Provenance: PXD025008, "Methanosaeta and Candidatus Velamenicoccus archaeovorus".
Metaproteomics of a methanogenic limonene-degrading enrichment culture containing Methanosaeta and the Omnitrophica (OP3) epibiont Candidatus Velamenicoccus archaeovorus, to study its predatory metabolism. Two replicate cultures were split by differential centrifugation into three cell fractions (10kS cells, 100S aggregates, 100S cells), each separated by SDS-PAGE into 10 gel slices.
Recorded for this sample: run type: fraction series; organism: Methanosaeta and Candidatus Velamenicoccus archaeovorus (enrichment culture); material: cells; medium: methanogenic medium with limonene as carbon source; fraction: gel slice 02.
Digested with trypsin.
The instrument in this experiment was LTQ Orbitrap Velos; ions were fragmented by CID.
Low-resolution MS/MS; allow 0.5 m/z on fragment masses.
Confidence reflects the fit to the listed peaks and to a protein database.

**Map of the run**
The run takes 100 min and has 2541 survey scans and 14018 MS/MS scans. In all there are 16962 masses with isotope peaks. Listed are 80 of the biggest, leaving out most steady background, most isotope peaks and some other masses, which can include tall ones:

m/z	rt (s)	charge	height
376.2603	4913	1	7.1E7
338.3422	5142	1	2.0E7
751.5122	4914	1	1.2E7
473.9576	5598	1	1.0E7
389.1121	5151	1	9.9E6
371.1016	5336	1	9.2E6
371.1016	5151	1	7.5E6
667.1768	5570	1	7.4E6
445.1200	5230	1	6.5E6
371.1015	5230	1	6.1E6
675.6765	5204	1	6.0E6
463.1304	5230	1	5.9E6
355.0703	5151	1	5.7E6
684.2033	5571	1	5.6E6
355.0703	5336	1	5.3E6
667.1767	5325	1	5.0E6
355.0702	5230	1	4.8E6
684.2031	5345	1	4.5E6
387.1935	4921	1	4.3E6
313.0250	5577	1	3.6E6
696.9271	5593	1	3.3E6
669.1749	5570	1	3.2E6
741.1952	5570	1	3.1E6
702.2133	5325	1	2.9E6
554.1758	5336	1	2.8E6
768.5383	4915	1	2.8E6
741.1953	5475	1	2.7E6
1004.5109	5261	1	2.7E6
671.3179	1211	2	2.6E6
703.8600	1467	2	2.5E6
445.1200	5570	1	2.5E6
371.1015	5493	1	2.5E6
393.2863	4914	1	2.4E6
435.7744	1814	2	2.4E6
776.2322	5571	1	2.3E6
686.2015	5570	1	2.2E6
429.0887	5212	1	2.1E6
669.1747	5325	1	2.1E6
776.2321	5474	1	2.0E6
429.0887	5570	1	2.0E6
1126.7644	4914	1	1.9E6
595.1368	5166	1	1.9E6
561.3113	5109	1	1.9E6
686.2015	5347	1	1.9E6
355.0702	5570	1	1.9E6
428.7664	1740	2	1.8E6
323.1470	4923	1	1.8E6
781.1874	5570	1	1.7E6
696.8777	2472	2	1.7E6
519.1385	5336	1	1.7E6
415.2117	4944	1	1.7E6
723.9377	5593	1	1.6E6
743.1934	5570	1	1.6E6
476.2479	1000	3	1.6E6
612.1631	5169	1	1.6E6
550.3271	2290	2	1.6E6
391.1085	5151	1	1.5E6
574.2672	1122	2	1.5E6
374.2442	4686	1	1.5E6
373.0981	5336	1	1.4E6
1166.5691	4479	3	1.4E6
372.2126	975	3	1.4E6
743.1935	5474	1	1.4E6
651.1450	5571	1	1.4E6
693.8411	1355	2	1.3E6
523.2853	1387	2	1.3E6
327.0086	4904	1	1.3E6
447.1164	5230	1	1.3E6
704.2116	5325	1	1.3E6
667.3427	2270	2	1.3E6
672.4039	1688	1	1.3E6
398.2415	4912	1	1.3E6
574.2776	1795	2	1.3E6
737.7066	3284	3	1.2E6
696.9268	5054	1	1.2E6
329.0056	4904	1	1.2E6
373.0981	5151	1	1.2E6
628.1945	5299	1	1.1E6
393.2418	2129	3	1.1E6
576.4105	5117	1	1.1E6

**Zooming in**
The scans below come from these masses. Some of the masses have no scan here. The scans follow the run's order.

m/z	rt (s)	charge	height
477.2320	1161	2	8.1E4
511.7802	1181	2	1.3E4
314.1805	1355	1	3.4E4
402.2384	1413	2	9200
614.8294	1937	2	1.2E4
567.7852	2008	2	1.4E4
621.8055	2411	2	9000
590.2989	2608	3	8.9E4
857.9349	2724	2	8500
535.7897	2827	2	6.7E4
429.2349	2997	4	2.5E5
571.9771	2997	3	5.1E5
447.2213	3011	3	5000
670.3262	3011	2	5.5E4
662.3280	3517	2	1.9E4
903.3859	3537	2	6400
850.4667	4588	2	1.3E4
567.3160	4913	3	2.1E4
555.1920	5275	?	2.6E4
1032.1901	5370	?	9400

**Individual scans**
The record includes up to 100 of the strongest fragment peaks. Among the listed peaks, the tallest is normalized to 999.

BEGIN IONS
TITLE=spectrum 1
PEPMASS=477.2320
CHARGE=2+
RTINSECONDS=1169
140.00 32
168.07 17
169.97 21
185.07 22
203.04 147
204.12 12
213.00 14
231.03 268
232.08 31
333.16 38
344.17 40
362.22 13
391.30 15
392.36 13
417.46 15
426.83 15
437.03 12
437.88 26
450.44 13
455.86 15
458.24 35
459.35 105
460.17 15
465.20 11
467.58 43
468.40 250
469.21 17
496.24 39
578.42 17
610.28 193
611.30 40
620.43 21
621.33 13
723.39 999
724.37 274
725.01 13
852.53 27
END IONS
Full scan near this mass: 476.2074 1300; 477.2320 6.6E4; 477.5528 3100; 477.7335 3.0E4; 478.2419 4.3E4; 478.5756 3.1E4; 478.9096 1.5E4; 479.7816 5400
Putative IDs:
- TELNYGEK, 0.99
Fragment assignments: 203.04: a2 | 231.03: b2 | 333.16: y3 | 344.17: b3 | 458.24: b4 | 468.40: precursor-H2O^2 | 496.24: y4 | 610.28: y5 | 611.30: y5 iso1 | 723.39: y6 | 724.37: y6 iso1 | 852.53: y7

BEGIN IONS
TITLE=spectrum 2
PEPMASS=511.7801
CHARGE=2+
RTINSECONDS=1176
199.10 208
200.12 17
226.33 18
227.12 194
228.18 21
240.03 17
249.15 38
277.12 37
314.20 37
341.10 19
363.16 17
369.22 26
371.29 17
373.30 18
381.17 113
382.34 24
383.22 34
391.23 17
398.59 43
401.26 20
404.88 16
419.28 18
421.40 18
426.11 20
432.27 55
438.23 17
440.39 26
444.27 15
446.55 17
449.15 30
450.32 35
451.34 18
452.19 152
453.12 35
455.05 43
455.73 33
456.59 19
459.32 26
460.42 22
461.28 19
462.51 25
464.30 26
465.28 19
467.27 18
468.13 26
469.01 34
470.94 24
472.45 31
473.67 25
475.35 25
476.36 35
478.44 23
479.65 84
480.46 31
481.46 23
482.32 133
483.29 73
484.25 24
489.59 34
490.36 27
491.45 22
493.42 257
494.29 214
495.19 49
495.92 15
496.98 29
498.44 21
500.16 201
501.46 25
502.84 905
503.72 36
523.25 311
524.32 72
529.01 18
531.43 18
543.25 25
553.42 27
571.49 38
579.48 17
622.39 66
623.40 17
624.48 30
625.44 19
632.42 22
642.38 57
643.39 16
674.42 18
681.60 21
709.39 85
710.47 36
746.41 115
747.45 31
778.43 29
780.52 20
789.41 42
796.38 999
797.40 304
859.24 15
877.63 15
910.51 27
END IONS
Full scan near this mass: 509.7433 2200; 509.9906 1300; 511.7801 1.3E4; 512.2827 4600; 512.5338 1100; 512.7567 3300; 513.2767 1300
Putative IDs:
- LISSVAASM[Oxidation]K, 0.99
Fragment assignments: 199.10: a2 | 227.12: b2 | 277.12: y2-NH3 | 314.20: b3 | 381.17: y3 | 382.34: y3 iso1 | 383.22: b4-H2O | 452.19: y4 | 453.12: y4 iso1 | 482.32: b5-H2O | 500.16: b5 | 502.84: precursor-H2O^2 | 523.25: y5 | 524.32: y5 iso1 | 553.42: b6-H2O | 571.49: b6 | 622.39: y6 | 623.40: y6 iso1 | 642.38: b7 | 643.39: b7 iso1 | 709.39: y7 | 710.47: y7 iso1 | 778.43: y8-H2O | 796.38: y8 | 797.40: y8 iso1

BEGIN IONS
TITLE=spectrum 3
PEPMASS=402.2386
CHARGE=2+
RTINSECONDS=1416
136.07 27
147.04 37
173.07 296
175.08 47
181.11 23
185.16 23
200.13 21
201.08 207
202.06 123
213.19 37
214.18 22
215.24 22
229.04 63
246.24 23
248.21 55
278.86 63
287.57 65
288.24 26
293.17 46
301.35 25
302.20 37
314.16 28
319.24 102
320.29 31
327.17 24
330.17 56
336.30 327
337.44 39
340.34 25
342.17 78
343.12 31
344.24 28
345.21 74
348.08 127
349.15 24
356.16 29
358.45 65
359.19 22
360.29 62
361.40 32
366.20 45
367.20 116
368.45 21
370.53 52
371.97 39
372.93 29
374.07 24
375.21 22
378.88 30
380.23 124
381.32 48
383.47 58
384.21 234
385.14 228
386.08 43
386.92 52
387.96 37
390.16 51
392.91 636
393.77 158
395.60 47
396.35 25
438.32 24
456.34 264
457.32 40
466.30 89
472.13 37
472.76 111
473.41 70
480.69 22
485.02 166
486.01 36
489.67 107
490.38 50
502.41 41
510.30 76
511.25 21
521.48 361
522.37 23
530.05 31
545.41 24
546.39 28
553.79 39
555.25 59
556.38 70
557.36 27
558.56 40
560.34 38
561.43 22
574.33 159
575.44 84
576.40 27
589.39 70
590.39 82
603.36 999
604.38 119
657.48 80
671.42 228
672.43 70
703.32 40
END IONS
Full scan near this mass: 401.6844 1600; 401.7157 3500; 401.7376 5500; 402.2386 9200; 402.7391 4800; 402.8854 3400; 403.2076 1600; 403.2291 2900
Putative IDs:
- SIM[Oxidation]PLVK, 0.98
Fragment assignments: 147.04: y1 | 173.07: a2 | 201.08: b2 | 246.24: y2 | 330.17: b3-H2O | 348.08: b3 | 392.91: precursor-H2O^2 | 456.34: y4 | 457.32: y4 iso1 | 603.36: y5 | 604.38: y5 iso1 | 657.48: b6

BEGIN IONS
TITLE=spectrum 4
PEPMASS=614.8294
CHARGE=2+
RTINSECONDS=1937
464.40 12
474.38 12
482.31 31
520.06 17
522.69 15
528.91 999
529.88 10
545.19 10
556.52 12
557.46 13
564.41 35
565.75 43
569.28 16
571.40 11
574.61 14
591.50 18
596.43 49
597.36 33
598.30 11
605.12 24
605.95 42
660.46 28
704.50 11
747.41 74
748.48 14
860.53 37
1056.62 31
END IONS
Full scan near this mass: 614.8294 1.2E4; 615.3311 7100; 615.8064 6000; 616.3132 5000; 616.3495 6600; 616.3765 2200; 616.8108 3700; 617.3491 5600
Putative IDs:
- TAPVLSDAEVAR, 0.99
Fragment assignments: 482.31: b5 | 528.91: y10^2 | 564.41: y11^2 | 605.95: precursor-H2O^2 | 660.46: y6 | 747.41: y7 | 748.48: y7 iso1 | 860.53: y8 | 1056.62: y10

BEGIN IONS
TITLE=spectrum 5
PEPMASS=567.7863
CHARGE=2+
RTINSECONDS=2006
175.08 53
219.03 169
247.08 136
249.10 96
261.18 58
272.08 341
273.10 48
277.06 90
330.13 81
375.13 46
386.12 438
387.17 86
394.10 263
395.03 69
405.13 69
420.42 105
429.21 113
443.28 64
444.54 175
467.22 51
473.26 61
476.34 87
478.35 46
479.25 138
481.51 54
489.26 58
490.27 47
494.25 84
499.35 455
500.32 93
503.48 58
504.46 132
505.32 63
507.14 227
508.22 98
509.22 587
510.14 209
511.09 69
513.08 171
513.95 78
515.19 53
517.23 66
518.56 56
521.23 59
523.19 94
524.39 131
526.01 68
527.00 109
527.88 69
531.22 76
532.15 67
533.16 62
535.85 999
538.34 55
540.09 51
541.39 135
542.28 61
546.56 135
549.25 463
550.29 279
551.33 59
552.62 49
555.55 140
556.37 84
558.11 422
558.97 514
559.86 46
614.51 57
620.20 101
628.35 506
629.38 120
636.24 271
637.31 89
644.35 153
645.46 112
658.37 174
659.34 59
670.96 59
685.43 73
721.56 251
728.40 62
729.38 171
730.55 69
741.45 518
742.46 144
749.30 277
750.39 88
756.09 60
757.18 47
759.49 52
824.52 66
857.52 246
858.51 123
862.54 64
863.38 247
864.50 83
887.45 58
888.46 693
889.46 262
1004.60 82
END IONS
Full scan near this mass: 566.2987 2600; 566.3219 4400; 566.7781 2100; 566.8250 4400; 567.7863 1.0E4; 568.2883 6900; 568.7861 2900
Putative IDs:
- M[Oxidation]VM[Oxidation]IEINPR, 0.99
Fragment assignments: 175.08: y1 | 219.03: a2 | 247.08: b2 | 272.08: y2 | 386.12: y3 | 387.17: y3 iso1 | 394.10: b3 | 395.03: b3 iso1 | 479.25: a4 | 489.26: b4-H2O | 494.25: y8^2 | 499.35: y4 | 500.32: y4 iso1 | 507.14: b4 | 508.22: b4 iso1 | 558.97: precursor-H2O^2 | 628.35: y5 | 629.38: y5 iso1 | 636.24: b5 | 637.31: b5 iso1 | 741.45: y6 | 742.46: y6 iso1 | 749.30: b6 | 750.39: b6 iso1 | 863.38: b7 | 864.50: b7 iso1 | 888.46: y7 | 889.46: y7 iso1

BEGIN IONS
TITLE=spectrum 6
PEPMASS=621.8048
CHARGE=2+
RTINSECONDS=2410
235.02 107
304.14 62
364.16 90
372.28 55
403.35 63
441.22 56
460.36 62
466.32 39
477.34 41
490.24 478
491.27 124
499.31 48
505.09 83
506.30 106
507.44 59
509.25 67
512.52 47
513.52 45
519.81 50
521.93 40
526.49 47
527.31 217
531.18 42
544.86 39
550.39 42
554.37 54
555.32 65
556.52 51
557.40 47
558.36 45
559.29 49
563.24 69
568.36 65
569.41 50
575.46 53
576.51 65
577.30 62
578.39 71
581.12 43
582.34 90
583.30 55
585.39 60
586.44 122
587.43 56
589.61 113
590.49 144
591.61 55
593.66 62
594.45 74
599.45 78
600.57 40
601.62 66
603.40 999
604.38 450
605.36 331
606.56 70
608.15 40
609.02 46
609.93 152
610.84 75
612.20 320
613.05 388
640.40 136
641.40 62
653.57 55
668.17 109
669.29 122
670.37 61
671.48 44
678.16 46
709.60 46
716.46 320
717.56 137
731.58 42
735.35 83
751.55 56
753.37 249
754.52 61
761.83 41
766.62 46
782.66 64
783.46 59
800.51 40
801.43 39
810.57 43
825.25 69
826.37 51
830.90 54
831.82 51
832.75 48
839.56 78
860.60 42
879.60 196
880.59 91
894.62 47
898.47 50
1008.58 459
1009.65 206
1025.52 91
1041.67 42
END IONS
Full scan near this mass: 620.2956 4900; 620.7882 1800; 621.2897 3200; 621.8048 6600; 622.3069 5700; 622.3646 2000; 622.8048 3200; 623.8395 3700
Putative IDs:
- SM[Oxidation]EYIISVER, 0.99
Fragment assignments: 235.02: b2 | 304.14: y2 | 364.16: b3 | 403.35: y3 | 490.24: y4 | 491.27: y4 iso1 | 499.31: a4 | 505.09: y8^2 | 509.25: b4-H2O | 527.31: b4 | 585.39: y5-H2O | 586.44: y5-NH3 | 587.43: y5-NH3 iso1 | 603.40: y5 | 604.38: y5 iso1 | 613.05: precursor-H2O^2 | 640.40: b5 | 641.40: b5 iso1 | 716.46: y6 | 717.56: y6 iso1 | 735.35: b6-H2O | 753.37: b6 | 754.52: b6 iso1 | 879.60: y7 | 880.59: y7 iso1 | 1008.58: y8 | 1009.65: y8 iso1

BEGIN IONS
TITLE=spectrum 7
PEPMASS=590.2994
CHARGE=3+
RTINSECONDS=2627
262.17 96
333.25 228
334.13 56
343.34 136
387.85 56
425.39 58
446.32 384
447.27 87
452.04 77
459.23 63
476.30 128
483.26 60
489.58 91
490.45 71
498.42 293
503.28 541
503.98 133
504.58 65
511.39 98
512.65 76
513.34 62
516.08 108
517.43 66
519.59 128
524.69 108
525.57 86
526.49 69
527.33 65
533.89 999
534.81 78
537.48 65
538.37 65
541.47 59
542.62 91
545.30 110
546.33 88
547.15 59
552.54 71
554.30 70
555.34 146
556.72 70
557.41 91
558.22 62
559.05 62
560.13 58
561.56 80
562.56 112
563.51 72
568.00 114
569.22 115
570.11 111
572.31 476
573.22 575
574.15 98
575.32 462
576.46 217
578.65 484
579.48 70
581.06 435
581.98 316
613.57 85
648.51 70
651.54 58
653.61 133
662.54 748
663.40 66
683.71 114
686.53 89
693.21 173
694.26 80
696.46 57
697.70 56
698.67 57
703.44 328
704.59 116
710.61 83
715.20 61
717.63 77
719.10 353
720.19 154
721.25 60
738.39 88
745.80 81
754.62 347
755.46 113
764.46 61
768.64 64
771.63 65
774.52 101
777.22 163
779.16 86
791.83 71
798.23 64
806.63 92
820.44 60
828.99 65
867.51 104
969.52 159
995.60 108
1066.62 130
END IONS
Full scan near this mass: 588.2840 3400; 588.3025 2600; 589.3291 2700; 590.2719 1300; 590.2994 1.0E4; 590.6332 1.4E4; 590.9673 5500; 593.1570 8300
Putative IDs:
- SEIAHTVEQAQEIASR, 0.99
Fragment assignments: 262.17: y2 | 333.25: y3 | 446.32: y4 | 447.27: y4 iso1 | 498.42: b9^2 | 533.89: b10^2 | 575.32: y5 | 576.46: y5 iso1 | 662.54: b12^2 | 703.44: y6 | 704.59: y6 iso1 | 719.10: b13^2 | 738.39: b7 | 754.62: b14^2 | 774.52: y7 | 777.22: y14^2 | 867.51: b8 | 995.60: b9 | 1066.62: b10

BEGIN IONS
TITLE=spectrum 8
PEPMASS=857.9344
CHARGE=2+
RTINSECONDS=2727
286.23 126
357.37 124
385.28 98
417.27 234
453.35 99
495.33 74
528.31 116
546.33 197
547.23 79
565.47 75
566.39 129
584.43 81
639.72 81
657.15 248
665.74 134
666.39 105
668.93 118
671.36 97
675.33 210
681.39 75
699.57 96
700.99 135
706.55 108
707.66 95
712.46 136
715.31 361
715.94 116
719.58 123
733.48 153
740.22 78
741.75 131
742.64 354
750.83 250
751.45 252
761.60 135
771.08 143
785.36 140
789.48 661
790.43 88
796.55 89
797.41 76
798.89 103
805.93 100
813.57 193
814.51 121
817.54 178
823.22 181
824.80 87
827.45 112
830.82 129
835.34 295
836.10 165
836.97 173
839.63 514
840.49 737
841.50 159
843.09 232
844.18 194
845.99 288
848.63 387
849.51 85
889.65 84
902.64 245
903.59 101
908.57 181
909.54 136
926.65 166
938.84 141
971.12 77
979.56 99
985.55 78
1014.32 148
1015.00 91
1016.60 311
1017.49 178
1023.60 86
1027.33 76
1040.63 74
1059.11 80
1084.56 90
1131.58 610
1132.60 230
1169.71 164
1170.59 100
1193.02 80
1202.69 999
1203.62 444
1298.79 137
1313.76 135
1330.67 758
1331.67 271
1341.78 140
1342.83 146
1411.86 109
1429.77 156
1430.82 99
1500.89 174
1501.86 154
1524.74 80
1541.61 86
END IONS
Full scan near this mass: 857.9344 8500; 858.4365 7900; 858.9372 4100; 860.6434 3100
Putative IDs:
- TIAVQADNLNEELER, 0.99
Fragment assignments: 286.23: b3 | 357.37: a4 | 385.28: b4 | 417.27: y3 | 495.33: b5-H2O | 528.31: y4-H2O | 546.33: y4 | 547.23: y4 iso1 | 566.39: b6-H2O or y9^2 | 584.43: b6 | 675.33: y5 | 681.39: b7-H2O | 699.57: b7 | 715.31: y12^2 | 789.48: y6 | 790.43: y6 iso1 | 796.55: b8-NH3 | 813.57: b8 | 814.51: b8 iso1 | 848.63: precursor-H2O^2 | 902.64: y7 | 903.59: y7 iso1 | 908.57: b9-H2O | 926.65: b9 | 1016.60: y8 | 1017.49: y8 iso1 | 1023.60: b10-NH3 | 1040.63: b10 | 1131.58: y9 | 1132.60: y9 iso1 | 1169.71: b11 | 1170.59: b11 iso1 | 1202.69: y10 | 1203.62: y10 iso1 | 1298.79: b12 | 1330.67: y11 | 1331.67: y11 iso1 | 1411.86: b13 | 1429.77: y12 | 1430.82: y12 iso1 | 1500.89: y13 | 1501.86: y13 iso1

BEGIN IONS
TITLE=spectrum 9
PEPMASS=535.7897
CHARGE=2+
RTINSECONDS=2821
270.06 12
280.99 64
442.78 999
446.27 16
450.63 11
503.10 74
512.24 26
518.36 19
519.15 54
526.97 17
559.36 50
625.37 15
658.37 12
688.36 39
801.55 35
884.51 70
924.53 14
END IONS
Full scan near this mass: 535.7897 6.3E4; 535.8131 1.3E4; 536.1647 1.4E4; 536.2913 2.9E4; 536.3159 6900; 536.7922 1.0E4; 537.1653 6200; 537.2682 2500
Putative IDs:
- ADPEVLDALK, 0.99
Fragment assignments: 442.78: y8^2 | 446.27: y4 | 512.24: b5 | 559.36: y5 | 625.37: b6 | 884.51: y8 | 924.53: b9

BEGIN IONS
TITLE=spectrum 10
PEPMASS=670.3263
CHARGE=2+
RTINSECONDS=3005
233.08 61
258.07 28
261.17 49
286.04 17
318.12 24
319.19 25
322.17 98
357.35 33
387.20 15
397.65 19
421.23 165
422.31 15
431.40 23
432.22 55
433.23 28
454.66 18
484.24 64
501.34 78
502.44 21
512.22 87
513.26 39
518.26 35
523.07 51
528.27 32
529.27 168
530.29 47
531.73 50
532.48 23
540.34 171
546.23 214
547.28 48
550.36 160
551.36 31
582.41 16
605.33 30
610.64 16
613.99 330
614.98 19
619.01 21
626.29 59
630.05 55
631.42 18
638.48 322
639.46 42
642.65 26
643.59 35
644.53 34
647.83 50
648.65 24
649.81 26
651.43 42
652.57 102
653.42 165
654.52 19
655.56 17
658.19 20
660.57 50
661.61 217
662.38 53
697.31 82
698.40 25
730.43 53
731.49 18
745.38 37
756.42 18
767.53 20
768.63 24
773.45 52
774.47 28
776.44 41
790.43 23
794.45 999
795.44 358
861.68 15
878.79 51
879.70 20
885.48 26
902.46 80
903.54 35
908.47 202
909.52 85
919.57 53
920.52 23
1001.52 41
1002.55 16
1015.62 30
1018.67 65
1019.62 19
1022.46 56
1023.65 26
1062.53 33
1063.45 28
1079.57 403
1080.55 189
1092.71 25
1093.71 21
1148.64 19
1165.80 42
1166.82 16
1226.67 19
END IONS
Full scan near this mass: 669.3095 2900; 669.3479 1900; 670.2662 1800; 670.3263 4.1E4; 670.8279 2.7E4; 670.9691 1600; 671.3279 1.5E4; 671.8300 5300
Putative IDs:
- IFGNNPFEVM[Oxidation]R, 0.99
Fragment assignments: 261.17: b2 | 318.12: b3 | 322.17: y2 | 421.23: y3 | 422.31: y3 iso1 | 432.22: b4 | 512.22: y8^2 | 518.26: a5 | 528.27: b5-H2O | 529.27: b5-NH3 | 530.29: b5-NH3 iso1 | 540.34: y9^2 | 546.23: b5 | 547.28: b5 iso1 | 550.36: y4 | 551.36: y4 iso1 | 613.99: y10^2 | 626.29: b6-NH3 | 661.61: precursor-H2O^2 | 697.31: y5 | 698.40: y5 iso1 | 773.45: b7-NH3 | 774.47: b7-NH3 iso1 | 776.44: y6-H2O | 790.43: b7 | 794.45: y6 | 795.44: y6 iso1 | 902.46: b8-NH3 | 903.54: b8-NH3 iso1 | 908.47: y7 | 909.52: y7 iso1 | 919.57: b8 | 920.52: b8 iso1 | 1001.52: b9-NH3 | 1002.55: b9-NH3 iso1 | 1018.67: b9 | 1019.62: b9 iso1 | 1022.46: y8 | 1023.65: y8 iso1 | 1062.53: y9-NH3 | 1063.45: y9-NH3 iso1 | 1079.57: y9 | 1080.55: y9 iso1

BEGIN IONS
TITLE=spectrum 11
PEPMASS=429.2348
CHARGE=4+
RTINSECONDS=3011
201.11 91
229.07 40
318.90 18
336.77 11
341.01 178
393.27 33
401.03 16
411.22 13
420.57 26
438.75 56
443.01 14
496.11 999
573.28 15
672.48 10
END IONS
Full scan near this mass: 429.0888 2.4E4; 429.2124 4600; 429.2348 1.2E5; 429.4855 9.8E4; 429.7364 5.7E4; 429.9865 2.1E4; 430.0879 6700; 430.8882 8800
Putative IDs:
- DIGDSKDVVIVAAHFK, 0.90
Fragment assignments: 201.11: a2 | 229.07: b2 | 393.27: y7^2 | 438.75: y12^3 | 496.11: y14^3

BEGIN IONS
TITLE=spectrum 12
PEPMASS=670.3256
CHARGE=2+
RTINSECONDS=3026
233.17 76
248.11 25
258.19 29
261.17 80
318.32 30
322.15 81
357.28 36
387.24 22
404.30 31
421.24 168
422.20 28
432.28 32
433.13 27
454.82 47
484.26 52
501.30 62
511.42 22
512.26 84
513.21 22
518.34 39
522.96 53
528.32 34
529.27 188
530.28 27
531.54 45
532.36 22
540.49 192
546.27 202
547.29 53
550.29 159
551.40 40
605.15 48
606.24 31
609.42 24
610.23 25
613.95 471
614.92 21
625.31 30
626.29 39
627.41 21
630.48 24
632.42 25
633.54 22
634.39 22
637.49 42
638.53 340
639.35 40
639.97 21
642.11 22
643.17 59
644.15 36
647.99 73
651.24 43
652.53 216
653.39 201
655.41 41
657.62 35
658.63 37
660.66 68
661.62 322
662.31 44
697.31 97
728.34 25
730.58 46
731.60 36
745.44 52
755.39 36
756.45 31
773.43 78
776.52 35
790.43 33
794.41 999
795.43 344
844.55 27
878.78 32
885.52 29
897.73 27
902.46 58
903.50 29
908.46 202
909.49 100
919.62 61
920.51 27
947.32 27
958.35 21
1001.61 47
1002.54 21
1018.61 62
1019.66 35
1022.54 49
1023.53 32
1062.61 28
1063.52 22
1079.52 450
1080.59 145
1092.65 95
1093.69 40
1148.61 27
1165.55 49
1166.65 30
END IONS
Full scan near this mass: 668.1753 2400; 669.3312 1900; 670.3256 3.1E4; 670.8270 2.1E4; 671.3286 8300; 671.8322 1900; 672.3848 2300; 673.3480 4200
Same precursor as scan 10 and at about the same time. The peaks in common include scan 10's y4, y5, y6, y7, y8, y9, y9^2 and y10^2.
Putative IDs:
- IFGNNPFEVM[Oxidation]R, 0.99
Fragment assignments: 233.17: a2 | 261.17: b2 | 322.15: y2 | 421.24: y3 | 422.20: y3 iso1 | 432.28: b4 | 528.32: b5-H2O | 529.27: b5-NH3 | 530.28: b5-NH3 iso1 | 540.49: y9^2 | 546.27: b5 | 547.29: b5 iso1 | 550.29: y4 | 551.40: y4 iso1 | 613.95: y10^2 | 625.31: b6-H2O | 626.29: b6-NH3 | 661.62: precursor-H2O^2 | 697.31: y5 | 773.43: b7-NH3 | 790.43: b7 | 794.41: y6 | 795.43: y6 iso1 | 902.46: b8-NH3 | 903.50: b8-NH3 iso1 | 908.46: y7 | 909.49: y7 iso1 | 1022.54: y8 | 1023.53: y8 iso1 | 1079.52: y9 | 1080.59: y9 iso1 | 1148.61: b10-NH3 | 1165.55: b10 | 1166.65: b10 iso1

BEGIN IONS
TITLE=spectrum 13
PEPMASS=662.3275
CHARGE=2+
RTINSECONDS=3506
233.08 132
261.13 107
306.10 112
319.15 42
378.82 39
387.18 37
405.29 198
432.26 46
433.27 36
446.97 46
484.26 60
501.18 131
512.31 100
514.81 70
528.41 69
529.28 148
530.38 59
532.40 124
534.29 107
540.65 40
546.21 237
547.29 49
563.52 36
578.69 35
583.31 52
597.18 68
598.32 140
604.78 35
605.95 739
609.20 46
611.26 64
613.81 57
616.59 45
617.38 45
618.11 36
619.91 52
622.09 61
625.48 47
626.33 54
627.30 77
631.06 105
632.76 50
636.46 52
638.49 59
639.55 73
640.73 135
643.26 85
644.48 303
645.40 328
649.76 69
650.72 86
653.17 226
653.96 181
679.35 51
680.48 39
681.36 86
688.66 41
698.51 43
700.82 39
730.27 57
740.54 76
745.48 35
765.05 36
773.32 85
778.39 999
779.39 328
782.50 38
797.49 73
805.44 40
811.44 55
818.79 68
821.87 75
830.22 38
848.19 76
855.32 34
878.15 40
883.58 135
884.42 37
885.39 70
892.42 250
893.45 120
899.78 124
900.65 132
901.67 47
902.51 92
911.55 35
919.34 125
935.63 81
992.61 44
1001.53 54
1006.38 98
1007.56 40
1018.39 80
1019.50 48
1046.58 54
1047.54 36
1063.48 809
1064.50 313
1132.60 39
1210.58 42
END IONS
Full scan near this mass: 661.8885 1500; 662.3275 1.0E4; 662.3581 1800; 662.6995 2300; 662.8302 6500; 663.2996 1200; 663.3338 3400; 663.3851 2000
Relative to scan 12, the neutral mass is about 16.00 Da lighter. Shared peaks include that scan's b2, b4 and b5. Moved by the same mass: scan 12's y2 to 306.10, y3 to 405.29, y4 to 534.29, y5 to 681.36, y6 to 778.39.
Putative IDs:
- IFGNNPFEVMR, 0.99
Fragment assignments: 233.08: a2 | 261.13: b2 | 306.10: y2 | 387.18: y3-H2O | 405.29: y3 | 432.26: b4 | 529.28: b5-NH3 | 530.38: b5-NH3 iso1 | 532.40: y9^2 | 534.29: y4 | 546.21: b5 | 547.29: b5 iso1 | 605.95: y10^2 | 626.33: b6-NH3 | 643.26: b6 | 653.17: precursor-H2O^2 | 681.36: y5 | 773.32: b7-NH3 | 778.39: y6 | 779.39: y6 iso1 | 892.42: y7 | 893.45: y7 iso1 | 919.34: b8 | 1001.53: b9-NH3 | 1006.38: y8 | 1007.56: y8 iso1 | 1018.39: b9 | 1019.50: b9 iso1 | 1063.48: y9 | 1064.50: y9 iso1 | 1210.58: y10

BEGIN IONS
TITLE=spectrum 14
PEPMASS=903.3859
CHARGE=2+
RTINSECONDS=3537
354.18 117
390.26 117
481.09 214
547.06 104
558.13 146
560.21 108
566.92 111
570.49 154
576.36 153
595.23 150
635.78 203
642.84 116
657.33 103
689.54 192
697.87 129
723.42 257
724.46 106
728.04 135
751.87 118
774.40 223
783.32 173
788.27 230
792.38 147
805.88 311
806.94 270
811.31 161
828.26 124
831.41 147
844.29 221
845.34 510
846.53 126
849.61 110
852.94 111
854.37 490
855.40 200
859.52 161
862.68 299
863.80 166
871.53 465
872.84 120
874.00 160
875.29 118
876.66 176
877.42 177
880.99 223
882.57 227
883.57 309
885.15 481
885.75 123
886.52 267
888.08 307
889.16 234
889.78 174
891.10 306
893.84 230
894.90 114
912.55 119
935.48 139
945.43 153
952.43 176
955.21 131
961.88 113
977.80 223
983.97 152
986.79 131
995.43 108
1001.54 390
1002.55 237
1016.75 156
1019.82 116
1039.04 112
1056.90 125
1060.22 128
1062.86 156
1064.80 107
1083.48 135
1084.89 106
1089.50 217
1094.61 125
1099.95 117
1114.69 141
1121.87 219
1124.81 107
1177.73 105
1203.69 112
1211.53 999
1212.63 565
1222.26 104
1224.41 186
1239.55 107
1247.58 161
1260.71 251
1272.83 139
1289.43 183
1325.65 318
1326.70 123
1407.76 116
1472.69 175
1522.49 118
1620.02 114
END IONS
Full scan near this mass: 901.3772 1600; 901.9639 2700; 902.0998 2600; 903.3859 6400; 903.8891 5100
Putative IDs:
- M[Oxidation]DAFNPIFMM[Oxidation]ADSGAR, 0.98
Fragment assignments: 390.26: y4 | 481.09: b4 | 576.36: y6 | 595.23: b5 | 723.42: y7 | 724.46: y7 iso1 | 788.27: b7-NH3 | 854.37: y8 | 855.40: y8 iso1 | 935.48: b8-NH3 | 952.43: b8 | 1001.54: y9 | 1002.55: y9 iso1 | 1083.48: b9 | 1114.69: y10 | 1211.53: y11 | 1212.63: y11 iso1 | 1325.65: y12 | 1326.70: y12 iso1 | 1472.69: y13

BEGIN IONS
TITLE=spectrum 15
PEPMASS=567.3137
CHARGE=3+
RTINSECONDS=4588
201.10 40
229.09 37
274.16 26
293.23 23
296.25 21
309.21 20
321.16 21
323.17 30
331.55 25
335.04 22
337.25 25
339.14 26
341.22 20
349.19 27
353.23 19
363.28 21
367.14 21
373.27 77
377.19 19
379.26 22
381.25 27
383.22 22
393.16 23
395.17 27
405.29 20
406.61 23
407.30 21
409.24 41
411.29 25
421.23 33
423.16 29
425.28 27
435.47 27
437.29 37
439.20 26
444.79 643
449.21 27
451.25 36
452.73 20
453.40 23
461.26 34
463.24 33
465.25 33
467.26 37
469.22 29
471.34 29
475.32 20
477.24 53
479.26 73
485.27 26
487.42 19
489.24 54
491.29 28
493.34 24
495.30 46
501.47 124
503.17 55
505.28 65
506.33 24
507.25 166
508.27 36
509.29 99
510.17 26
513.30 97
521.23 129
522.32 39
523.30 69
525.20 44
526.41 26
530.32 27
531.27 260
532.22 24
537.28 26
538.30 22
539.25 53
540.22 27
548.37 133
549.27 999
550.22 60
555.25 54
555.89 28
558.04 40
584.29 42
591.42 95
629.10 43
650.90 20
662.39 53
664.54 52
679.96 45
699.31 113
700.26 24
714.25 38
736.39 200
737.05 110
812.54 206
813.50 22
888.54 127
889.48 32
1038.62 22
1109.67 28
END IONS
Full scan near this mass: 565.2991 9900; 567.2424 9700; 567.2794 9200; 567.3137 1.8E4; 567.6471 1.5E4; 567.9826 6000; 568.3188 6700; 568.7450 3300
Putative IDs:
- DILDEILPEAFAVVR, 0.99
Fragment assignments: 274.16: y2 | 373.27: y3 | 444.79: y8^2 | 501.47: y9^2 | 549.27: y10-H2O^2 or y10-NH3^2 | 591.42: y5 | 662.39: y6 | 679.96: y12^2 | 699.31: b6 | 700.26: b6 iso1 | 736.39: y13^2 | 812.54: b7 | 813.50: b7 iso1 | 888.54: y8 | 889.48: y8 iso1 | 1038.62: b9 | 1109.67: b10

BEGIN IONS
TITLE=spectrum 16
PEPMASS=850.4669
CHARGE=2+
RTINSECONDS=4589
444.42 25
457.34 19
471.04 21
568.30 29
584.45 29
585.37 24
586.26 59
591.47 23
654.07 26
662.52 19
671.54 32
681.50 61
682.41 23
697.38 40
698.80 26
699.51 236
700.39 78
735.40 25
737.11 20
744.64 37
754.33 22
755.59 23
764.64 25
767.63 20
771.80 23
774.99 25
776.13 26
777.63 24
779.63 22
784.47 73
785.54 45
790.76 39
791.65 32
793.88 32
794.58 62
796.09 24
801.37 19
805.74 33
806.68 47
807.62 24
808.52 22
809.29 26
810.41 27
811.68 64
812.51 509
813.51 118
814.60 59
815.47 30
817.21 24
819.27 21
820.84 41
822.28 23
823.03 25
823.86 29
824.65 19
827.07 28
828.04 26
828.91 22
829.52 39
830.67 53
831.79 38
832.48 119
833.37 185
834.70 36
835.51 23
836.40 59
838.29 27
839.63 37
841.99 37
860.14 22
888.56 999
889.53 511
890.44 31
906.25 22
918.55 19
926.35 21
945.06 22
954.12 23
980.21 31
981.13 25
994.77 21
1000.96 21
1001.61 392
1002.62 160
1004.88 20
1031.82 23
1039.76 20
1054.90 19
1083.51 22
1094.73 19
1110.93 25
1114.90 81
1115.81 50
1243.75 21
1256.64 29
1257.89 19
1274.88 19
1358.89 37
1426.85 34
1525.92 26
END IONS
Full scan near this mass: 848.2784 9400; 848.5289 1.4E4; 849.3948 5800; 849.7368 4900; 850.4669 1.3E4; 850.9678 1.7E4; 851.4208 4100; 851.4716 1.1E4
Same neutral mass as scan 15, in a different charge state and at about the same time. Shared peaks include that scan's b6, b7, y5, y6 and y8.
Putative IDs:
- DILDEILPEAFAVVR, 0.99
Fragment assignments: 444.42: y4 | 457.34: b4 | 568.30: b5-H2O | 586.26: b5 | 591.47: y5 | 662.52: y6 | 681.50: b6-H2O | 699.51: b6 | 700.39: b6 iso1 | 794.58: b7-H2O | 812.51: b7 | 813.51: b7 iso1 | 888.56: y8 | 889.53: y8 iso1 | 1001.61: y9 | 1002.62: y9 iso1 | 1114.90: y10 | 1115.81: y10 iso1 | 1243.75: y11 | 1256.64: b11 | 1358.89: y12 | 1426.85: b13 | 1525.92: b14

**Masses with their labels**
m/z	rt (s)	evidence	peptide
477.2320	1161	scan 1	TELNYGEK
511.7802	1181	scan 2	LISSVAASM[Oxidation]K
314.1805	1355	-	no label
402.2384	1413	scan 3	SIM[Oxidation]PLVK
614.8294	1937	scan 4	TAPVLSDAEVAR
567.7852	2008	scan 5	M[Oxidation]VM[Oxidation]IEINPR
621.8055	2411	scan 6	SM[Oxidation]EYIISVER
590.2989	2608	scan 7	SEIAHTVEQAQEIASR
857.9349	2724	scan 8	TIAVQADNLNEELER
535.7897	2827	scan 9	ADPEVLDALK
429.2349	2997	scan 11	DIGDSKDVVIVAAHFK
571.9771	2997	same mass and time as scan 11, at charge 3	DIGDSKDVVIVAAHFK
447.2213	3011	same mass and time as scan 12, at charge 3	IFGNNPFEVM[Oxidation]R
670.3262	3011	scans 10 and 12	IFGNNPFEVM[Oxidation]R
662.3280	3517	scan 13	IFGNNPFEVMR
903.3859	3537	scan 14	M[Oxidation]DAFNPIFMM[Oxidation]ADSGAR
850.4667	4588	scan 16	DILDEILPEAFAVVR
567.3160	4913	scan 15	DILDEILPEAFAVVR
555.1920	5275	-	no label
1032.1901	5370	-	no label